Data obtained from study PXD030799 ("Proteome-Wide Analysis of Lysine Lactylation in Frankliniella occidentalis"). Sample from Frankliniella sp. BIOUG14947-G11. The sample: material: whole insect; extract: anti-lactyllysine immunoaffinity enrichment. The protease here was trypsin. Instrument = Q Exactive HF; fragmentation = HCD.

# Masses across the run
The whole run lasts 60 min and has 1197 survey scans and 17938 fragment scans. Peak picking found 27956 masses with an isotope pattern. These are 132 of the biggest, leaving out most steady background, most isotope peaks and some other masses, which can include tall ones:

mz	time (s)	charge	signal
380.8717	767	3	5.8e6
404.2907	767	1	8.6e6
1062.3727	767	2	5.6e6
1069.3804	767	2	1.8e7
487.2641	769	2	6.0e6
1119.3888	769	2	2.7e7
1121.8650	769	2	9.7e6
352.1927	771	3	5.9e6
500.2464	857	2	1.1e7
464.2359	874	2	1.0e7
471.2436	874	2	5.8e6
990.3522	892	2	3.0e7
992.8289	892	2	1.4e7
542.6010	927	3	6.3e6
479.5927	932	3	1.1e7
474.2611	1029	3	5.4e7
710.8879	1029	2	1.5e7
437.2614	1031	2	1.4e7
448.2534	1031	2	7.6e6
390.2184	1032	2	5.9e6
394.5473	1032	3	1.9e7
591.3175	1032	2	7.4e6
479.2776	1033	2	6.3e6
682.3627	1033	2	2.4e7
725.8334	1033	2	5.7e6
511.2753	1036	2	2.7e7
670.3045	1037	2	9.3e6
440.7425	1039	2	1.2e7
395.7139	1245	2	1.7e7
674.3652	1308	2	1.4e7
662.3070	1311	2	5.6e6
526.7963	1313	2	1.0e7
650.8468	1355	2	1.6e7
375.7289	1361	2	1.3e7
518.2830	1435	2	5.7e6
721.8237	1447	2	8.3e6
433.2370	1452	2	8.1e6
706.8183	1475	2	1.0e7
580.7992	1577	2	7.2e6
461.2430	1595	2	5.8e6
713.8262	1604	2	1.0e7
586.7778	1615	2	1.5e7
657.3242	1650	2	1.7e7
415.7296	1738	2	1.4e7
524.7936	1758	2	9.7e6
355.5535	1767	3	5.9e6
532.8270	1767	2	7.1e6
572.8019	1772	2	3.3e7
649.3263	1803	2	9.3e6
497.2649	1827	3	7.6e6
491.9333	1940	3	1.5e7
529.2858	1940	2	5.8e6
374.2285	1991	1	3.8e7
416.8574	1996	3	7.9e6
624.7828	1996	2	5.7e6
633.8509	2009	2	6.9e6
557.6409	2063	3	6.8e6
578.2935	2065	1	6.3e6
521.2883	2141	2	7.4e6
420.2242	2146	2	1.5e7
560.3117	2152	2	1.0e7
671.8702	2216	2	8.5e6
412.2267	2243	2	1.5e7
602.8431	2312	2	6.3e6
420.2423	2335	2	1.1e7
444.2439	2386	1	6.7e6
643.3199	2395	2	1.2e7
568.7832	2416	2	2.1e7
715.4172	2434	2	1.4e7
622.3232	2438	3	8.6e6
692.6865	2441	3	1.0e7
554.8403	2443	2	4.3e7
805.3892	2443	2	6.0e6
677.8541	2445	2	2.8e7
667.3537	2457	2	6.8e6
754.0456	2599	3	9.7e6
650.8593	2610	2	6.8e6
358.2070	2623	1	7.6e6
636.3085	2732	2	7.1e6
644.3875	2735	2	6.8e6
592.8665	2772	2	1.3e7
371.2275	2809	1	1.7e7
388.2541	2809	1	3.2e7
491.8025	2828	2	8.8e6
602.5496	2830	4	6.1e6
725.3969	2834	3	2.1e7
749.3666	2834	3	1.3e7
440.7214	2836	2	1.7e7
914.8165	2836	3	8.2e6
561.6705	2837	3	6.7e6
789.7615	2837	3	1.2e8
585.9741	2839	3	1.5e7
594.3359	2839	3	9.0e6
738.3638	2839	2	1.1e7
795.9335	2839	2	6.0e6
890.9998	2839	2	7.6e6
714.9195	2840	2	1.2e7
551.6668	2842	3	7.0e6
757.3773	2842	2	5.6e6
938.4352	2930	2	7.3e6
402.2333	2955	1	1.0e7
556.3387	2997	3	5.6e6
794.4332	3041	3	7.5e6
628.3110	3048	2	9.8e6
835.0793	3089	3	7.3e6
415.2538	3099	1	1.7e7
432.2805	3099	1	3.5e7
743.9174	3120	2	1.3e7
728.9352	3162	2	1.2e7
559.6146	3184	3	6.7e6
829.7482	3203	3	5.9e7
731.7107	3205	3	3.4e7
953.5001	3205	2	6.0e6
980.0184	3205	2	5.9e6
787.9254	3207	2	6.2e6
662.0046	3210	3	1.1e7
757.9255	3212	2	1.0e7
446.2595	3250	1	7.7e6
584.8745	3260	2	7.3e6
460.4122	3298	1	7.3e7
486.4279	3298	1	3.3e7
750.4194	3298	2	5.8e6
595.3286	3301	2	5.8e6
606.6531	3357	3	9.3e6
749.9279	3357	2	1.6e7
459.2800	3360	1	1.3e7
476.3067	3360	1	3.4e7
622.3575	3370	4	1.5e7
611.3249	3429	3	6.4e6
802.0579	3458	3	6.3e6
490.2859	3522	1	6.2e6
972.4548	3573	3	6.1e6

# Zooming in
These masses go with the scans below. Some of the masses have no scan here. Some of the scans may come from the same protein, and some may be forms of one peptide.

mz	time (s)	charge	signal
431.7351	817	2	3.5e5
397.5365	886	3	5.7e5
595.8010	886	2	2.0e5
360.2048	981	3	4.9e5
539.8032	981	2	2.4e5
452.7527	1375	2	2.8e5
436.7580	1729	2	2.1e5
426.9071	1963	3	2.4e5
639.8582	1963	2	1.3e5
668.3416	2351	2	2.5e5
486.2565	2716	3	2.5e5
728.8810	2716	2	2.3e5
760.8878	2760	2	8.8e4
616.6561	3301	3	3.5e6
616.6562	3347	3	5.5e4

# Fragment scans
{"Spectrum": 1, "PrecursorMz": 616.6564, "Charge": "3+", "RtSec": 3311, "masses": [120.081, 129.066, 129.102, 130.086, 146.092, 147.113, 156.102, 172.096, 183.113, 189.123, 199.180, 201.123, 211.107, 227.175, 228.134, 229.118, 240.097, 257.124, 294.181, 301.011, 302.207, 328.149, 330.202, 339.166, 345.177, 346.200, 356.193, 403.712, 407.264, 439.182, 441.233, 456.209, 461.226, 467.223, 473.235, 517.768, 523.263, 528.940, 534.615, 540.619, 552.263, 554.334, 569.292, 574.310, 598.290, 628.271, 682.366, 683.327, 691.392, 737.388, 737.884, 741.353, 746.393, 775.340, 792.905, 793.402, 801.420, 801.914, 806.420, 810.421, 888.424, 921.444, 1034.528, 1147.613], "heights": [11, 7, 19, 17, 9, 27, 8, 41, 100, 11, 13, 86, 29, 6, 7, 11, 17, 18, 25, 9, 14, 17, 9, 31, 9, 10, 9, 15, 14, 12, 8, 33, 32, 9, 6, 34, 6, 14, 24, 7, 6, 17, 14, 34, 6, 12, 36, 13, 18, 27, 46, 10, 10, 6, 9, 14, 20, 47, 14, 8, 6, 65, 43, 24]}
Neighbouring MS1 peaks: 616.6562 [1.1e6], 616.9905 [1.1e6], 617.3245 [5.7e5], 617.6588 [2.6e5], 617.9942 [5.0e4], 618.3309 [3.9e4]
Peak identities: -
Interpretation: none found

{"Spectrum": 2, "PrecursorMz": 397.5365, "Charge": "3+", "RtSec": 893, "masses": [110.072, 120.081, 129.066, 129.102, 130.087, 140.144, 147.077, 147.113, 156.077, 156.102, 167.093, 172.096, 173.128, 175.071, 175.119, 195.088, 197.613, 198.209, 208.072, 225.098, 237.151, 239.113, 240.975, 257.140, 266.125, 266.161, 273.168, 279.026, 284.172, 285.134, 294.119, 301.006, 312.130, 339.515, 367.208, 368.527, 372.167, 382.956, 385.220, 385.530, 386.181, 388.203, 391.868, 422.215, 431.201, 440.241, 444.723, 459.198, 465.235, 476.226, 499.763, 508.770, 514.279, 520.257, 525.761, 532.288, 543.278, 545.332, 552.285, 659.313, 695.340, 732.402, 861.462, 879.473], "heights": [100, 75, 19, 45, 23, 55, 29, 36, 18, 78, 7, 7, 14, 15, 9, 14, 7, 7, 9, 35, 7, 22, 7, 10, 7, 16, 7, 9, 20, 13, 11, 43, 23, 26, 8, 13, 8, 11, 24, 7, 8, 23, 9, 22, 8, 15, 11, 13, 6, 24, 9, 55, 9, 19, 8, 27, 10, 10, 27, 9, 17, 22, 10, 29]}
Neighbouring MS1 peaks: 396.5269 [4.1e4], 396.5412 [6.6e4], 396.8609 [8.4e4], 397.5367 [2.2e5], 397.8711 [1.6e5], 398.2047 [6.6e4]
Peak identities:
mz,ion
147.113,y1
284.172,y2
385.220,y3
532.288,y4
732.402,y5
879.473,y6
440.241,y6(2+)
508.770,y7(2+)
339.515,y7(3+)
552.285,y8(2+)
368.527,y8(3+)
175.071,b2
312.130,b3
459.198,b4
659.313,b5
129.102,y1-H2O
130.087,y1-NH3
266.161,y2-H2O
367.208,y3-H2O
514.279,y4-H2O
861.462,y6-H2O
499.763,y7-H2O(2+)
543.278,y8-H2O(2+)
294.119,b3-H2O
147.077,a2
431.201,a4
225.098,int SH
239.113,int TH
257.140,int HF-CO
285.134,int HF
372.167,int SHF
386.181,int FTH
110.072,H immonium
120.081,F immonium
Interpretation: SSHFK[+72.0211]FTHK, 90%
Protein: Apolipophorins (LOC113210405, A0A9C6UD72, Frankliniella occidentalis)

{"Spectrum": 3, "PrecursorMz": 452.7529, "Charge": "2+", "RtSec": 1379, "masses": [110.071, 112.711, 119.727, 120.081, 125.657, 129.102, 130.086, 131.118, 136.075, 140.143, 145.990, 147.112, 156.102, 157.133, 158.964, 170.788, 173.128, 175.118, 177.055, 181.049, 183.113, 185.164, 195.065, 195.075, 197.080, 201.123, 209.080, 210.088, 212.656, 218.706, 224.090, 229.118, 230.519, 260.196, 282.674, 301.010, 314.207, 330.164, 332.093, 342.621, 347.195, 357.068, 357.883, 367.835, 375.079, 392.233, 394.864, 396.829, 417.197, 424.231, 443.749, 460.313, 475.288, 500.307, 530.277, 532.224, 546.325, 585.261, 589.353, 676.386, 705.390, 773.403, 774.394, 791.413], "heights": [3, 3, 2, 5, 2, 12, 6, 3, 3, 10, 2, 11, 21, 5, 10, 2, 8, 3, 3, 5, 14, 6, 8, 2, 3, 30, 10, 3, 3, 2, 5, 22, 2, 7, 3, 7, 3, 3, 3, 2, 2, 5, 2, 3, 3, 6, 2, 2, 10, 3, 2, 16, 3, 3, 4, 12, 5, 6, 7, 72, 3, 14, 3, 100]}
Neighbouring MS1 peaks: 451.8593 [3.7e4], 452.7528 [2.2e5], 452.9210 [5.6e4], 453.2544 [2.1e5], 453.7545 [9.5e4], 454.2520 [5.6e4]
Peak identities:
mz,ion
147.112,y1
260.196,y2
460.313,y3
589.353,y4
676.386,y5
791.413,y6
229.118,b2
129.102,y1-H2O
130.086,y1-NH3
773.403,y6-H2O
774.394,y6-NH3
201.123,a2
443.749,precursor-H2O(2+)
314.207,int K[+72.0211]L
330.164,int EK[+72.0211]
417.197,int SEK[+72.0211]
532.224,int DSEK[+72.0211]
Interpretation: IDSEK[+72.0211]LK, 75%
Protein: Apolipophorins (LOC113210405, A0A9C6UD72, Frankliniella occidentalis), if the peptide is right

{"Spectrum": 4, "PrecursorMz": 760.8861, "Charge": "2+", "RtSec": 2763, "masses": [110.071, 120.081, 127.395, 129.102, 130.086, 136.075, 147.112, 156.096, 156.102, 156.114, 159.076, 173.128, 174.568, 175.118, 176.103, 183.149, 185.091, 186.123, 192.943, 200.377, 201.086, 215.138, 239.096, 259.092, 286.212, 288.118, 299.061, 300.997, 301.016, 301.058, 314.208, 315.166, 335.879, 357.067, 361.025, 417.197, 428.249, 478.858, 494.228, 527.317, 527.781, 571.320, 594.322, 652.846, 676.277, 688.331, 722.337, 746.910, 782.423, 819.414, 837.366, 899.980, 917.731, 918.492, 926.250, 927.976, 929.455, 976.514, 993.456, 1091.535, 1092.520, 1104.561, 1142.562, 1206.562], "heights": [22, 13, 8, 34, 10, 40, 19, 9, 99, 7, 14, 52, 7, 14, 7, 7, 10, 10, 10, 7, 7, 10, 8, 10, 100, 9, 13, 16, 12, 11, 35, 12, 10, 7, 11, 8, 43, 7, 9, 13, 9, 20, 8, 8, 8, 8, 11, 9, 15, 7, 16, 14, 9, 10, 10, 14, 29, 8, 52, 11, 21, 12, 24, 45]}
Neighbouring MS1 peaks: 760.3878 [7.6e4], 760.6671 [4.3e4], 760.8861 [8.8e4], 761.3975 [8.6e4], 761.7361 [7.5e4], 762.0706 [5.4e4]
Peak identities:
mz,ion
147.112,y1
494.228,y4
722.337,y6
837.366,y7
993.456,y9
1092.520,y10
1206.562,y11
314.208,b2
428.249,b3
527.317,b4
129.102,y1-H2O
130.086,y1-NH3
929.455,y9-CH4SO
1142.562,y11-CH4SO
173.128,a1
286.212,a2
Interpretation: K[+72.0211]INVGVDLDM[+15.9949]AEK picked at isotope +1, 90%
Protein: Apolipophorins (LOC113210405, A0A9C6UD72, Frankliniella occidentalis)

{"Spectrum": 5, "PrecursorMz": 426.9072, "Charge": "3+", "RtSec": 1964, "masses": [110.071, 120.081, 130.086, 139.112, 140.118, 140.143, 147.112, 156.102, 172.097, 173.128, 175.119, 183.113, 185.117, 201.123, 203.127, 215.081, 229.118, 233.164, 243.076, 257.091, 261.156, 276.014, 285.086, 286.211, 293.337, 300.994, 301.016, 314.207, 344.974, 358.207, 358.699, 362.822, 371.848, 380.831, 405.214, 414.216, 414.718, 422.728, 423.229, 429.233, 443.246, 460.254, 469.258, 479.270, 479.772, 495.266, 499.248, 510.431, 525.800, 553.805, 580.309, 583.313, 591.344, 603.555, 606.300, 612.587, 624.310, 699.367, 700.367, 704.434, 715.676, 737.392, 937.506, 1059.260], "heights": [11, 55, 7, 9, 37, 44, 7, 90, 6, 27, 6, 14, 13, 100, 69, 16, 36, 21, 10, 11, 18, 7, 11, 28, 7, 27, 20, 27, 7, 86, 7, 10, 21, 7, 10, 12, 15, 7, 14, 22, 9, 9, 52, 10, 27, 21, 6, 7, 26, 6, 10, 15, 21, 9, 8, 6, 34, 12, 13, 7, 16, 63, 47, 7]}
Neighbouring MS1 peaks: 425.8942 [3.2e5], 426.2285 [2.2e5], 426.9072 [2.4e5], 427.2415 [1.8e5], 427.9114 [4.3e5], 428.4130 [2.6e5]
Peak identities:
mz,ion
147.112,y1
261.156,y3
358.207,y4
495.266,y5
624.310,y6
737.392,y7
937.506,y8
469.258,y8(2+)
525.800,y9(2+)
583.313,y10(2+)
229.118,b2
130.086,y1-NH3
606.300,y6-H2O
460.254,y8-H2O(2+)
201.123,a2
314.207,a3
429.233,int DIK[+72.0211]
443.246,int K[+72.0211]IE
580.309,int K[+72.0211]IEH
110.071,H immonium
Interpretation: IDIK[+72.0211]IEHPGGK, 90%
Protein: Apolipophorins (LOC113210405, A0A9C6UD72, Frankliniella occidentalis)

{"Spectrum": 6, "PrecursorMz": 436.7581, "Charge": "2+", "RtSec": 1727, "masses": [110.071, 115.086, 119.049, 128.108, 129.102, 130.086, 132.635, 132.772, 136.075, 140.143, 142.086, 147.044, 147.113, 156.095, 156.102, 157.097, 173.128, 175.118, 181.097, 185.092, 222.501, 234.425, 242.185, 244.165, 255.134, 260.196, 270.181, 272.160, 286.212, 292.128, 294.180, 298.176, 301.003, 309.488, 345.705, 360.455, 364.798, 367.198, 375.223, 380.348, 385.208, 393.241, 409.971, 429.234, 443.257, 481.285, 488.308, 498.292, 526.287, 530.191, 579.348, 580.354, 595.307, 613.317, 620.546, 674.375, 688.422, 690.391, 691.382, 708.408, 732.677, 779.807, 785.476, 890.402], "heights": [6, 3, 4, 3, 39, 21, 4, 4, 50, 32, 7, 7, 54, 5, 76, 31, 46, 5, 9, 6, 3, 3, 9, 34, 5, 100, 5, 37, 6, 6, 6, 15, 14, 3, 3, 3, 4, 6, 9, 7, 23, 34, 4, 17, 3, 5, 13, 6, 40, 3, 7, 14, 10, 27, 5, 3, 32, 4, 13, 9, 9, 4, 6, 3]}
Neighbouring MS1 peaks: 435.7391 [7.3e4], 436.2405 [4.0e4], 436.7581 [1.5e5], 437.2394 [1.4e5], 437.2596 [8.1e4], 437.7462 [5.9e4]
Peak identities:
mz,ion
147.113,y1
260.196,y2
375.223,y3
488.308,y4
688.422,y5
785.476,y6
393.241,y6(2+)
185.092,b2
385.208,b3
498.292,b4
613.317,b5
129.102,y1-H2O
130.086,y1-NH3
242.185,y2-H2O
367.198,b3-H2O
595.307,b5-H2O
157.097,a2
429.234,int K[+72.0211]ID
526.287,int PK[+72.0211]ID
Interpretation: SPK[+72.0211]IDIK, 90%
Protein: Apolipophorins (LOC113210405, A0A9C6UD72, Frankliniella occidentalis)

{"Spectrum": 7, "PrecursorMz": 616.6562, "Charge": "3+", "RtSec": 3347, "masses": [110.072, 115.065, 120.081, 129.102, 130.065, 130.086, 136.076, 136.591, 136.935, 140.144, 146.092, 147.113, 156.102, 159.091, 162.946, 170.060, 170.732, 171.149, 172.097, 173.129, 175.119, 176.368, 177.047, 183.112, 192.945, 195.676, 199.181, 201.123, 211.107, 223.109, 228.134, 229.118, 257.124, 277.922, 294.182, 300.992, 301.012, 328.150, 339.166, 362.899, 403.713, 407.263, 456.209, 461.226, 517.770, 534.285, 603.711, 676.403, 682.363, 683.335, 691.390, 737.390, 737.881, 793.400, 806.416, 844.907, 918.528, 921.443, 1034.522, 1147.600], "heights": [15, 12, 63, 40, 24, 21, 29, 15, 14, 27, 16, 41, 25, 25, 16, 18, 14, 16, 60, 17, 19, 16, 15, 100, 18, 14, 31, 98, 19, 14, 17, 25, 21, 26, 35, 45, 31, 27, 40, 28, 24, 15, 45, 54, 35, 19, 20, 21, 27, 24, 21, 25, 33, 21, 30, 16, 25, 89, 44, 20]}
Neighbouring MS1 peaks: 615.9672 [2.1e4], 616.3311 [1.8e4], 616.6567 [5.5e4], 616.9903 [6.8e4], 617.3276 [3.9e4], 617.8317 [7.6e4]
Peak identities:
mz,ion
147.113,y1
806.416,y7
403.713,y7(2+)
921.443,y8
461.226,y8(2+)
1034.522,y9
517.770,y9(2+)
129.102,y1-H2O
130.086,y1-NH3
156.102,b2-NH3(2+)
793.400,b14-H2O(2+)
Interpretation: K[+86.0368]IN[+0.9840]VGVDLDM[+15.9949]AEKSPK picked at isotope +1, 25%
Protein: Apolipophorins (LOC113210405, A0A9C6UD72, Frankliniella occidentalis), if the peptide is right

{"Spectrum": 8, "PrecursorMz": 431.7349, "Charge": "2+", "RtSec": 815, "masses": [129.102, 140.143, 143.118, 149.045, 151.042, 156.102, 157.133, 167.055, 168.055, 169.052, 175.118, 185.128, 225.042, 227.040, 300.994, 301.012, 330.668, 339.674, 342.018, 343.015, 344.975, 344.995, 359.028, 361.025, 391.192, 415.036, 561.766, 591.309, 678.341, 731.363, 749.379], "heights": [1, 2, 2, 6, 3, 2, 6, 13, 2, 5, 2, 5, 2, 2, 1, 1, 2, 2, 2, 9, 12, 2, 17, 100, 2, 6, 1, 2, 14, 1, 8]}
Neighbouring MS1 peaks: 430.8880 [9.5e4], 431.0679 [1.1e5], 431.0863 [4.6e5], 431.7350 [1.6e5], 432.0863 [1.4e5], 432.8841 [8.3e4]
Peak identities:
mz,ion
175.118,y1
391.192,y3
591.309,y4
678.341,y5
339.674,y5(2+)
749.379,y6
185.128,b2
330.668,y5-H2O(2+)
731.363,y6-H2O
157.133,a2
Interpretation: LASK[+72.0211]TDR, 90%
Protein: Apolipophorins (LOC113210405, A0A9C6UD72, Frankliniella occidentalis)

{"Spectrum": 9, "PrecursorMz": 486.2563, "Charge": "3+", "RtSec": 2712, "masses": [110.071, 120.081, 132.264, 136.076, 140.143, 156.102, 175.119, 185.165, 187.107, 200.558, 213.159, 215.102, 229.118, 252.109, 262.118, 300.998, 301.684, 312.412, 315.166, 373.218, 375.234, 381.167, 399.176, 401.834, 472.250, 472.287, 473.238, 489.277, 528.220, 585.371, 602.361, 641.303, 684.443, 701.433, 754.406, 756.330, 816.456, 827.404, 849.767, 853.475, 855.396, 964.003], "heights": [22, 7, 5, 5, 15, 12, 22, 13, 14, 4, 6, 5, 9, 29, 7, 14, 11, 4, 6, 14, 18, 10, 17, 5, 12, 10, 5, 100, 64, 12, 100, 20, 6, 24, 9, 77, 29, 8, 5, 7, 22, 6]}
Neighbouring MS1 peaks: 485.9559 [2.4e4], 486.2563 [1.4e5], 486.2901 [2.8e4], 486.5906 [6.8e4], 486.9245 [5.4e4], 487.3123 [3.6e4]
Peak identities:
mz,ion
175.119,y1
375.234,y2
489.277,y3
602.361,y4
301.684,y4(2+)
701.433,y5
816.456,y6
252.109,b2
399.176,b3
528.220,b4
641.303,b5
756.330,b6
855.396,b7
472.250,y3-NH3
381.167,b3-H2O
827.404,a7
185.165,int VL-CO
187.107,int DV-CO
213.159,int VL
215.102,int DV
229.118,int ID
262.118,int NF
315.166,int NK[+72.0211]
110.071,H immonium
120.081,F immonium
Interpretation: HNFEIDVLNK[+72.0211]R, 90%
Protein: Apolipophorins (LOC113210405, A0A9C6UD72, Frankliniella occidentalis)

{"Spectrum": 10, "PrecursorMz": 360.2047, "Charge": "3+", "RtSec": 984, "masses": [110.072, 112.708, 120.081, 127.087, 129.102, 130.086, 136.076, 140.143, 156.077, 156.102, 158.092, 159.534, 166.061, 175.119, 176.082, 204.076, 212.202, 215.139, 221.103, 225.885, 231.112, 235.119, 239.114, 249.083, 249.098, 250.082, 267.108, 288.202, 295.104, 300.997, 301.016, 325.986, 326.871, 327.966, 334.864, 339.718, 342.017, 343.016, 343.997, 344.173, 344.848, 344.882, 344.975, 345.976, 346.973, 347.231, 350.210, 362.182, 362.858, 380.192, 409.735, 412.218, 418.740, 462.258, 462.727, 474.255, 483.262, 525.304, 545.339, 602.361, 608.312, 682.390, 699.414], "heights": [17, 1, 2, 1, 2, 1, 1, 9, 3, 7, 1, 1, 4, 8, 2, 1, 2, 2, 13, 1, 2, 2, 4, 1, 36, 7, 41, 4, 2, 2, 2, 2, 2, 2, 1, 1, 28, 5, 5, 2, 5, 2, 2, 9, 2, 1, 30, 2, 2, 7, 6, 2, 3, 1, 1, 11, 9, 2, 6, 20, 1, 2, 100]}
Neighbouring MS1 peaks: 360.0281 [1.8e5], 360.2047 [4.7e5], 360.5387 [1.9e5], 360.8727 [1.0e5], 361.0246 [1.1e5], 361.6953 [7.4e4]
Peak identities:
mz,ion
175.119,y1
288.202,y2
545.339,y4
602.361,y5
699.414,y6
350.210,y6(2+)
418.740,y7(2+)
483.262,y8(2+)
380.192,b3
158.092,y1-NH3
682.390,y6-NH3
474.255,y8-H2O(2+)
362.182,b3-H2O
215.139,a2
235.119,int HP
239.114,int EH-CO
249.098,int EH-H2O
267.108,int EH
412.218,int PGGK[+72.0211]
525.304,int PGGK[+72.0211]L
110.072,H immonium
Interpretation: IEHPGGK[+72.0211]LR, 85%
Protein: Apolipophorins (LOC113210405, A0A9C6UD72, Frankliniella occidentalis)

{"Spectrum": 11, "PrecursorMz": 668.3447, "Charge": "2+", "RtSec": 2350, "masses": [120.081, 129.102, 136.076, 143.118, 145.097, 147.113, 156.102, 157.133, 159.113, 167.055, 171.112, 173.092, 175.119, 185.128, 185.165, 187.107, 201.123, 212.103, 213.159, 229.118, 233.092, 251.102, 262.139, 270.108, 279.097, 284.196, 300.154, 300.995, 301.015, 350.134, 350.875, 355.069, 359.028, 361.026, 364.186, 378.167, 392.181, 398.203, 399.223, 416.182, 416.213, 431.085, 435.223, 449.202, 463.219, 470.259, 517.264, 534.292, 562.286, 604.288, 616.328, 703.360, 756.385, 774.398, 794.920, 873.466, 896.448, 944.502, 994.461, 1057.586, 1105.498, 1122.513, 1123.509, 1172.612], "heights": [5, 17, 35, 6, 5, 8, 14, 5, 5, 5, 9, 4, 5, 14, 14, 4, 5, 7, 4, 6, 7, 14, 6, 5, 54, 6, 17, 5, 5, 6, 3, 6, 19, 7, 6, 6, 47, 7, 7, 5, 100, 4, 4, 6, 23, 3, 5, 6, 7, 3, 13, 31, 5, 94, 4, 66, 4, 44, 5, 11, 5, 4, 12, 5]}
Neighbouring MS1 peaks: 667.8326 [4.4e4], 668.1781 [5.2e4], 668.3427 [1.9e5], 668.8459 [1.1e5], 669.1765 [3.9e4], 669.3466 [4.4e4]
Peak identities:
mz,ion
147.113,y1
262.139,y2
416.213,y4
774.398,y7
873.466,y8
944.502,y9
1057.586,y10
1172.612,y11
279.097,b2
392.181,b3
463.219,b4
562.286,b5
129.102,y1-H2O
398.203,y4-H2O
756.385,y7-H2O
251.102,a2
364.186,a3
435.223,a4
534.292,a5
143.118,int AV-CO
157.133,int LA-CO
159.113,int VS-CO
171.112,int AV
185.128,int LA
187.107,int VS
201.123,int DL-CO
229.118,int DL
270.108,int PGD
284.196,int LAV
300.154,int DLA
399.223,int DLAV
136.076,Y immonium
Interpretation: YDLAVSSK[+56.0262]PGDK, 90%
Protein: Apolipophorins (LOC113210405, A0A9C6UD72, Frankliniella occidentalis)

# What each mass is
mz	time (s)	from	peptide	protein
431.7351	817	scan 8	LASK[+72.0211]TDR	Apolipophorins (A0A9C6UD72)
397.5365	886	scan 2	SSHFK[+72.0211]FTHK	Apolipophorins (A0A9C6UD72)
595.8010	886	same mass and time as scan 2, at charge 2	SSHFK[+72.0211]FTHK	Apolipophorins (A0A9C6UD72)
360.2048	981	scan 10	IEHPGGK[+72.0211]LR	Apolipophorins (A0A9C6UD72)
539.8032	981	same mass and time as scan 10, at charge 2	IEHPGGK[+72.0211]LR	Apolipophorins (A0A9C6UD72)
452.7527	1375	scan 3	IDSEK[+72.0211]LK (uncertain)	Apolipophorins (A0A9C6UD72), if the peptide is right
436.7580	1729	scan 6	SPK[+72.0211]IDIK	Apolipophorins (A0A9C6UD72)
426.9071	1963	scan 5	IDIK[+72.0211]IEHPGGK	Apolipophorins (A0A9C6UD72)
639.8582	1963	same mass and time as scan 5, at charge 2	IDIK[+72.0211]IEHPGGK	Apolipophorins (A0A9C6UD72)
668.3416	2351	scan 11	YDLAVSSK[+56.0262]PGDK	Apolipophorins (A0A9C6UD72)
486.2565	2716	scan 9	HNFEIDVLNK[+72.0211]R	Apolipophorins (A0A9C6UD72)
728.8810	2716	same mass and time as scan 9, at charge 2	HNFEIDVLNK[+72.0211]R	Apolipophorins (A0A9C6UD72)
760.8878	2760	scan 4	K[+72.0211]INVGVDLDM[+15.9949]AEK picked at isotope +1	Apolipophorins (A0A9C6UD72)
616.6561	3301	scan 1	no label	-
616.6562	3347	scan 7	K[+86.0368]IN[+0.9840]VGVDLDM[+15.9949]AEKSPK picked at isotope +1 (only a guess)	Apolipophorins (A0A9C6UD72), if the peptide is right

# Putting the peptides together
- Scans 2, 4, 5, 6, 8, 9, 10 and 11: 8 peptides of Apolipophorins (LOC113210405, A0A9C6UD72, Frankliniella occidentalis). These scans cover residues 1871-1881, 1899-1934, 1986-1997 and 2043-2051 of its 3418 residues. Scans 3 and 7 may belong here too.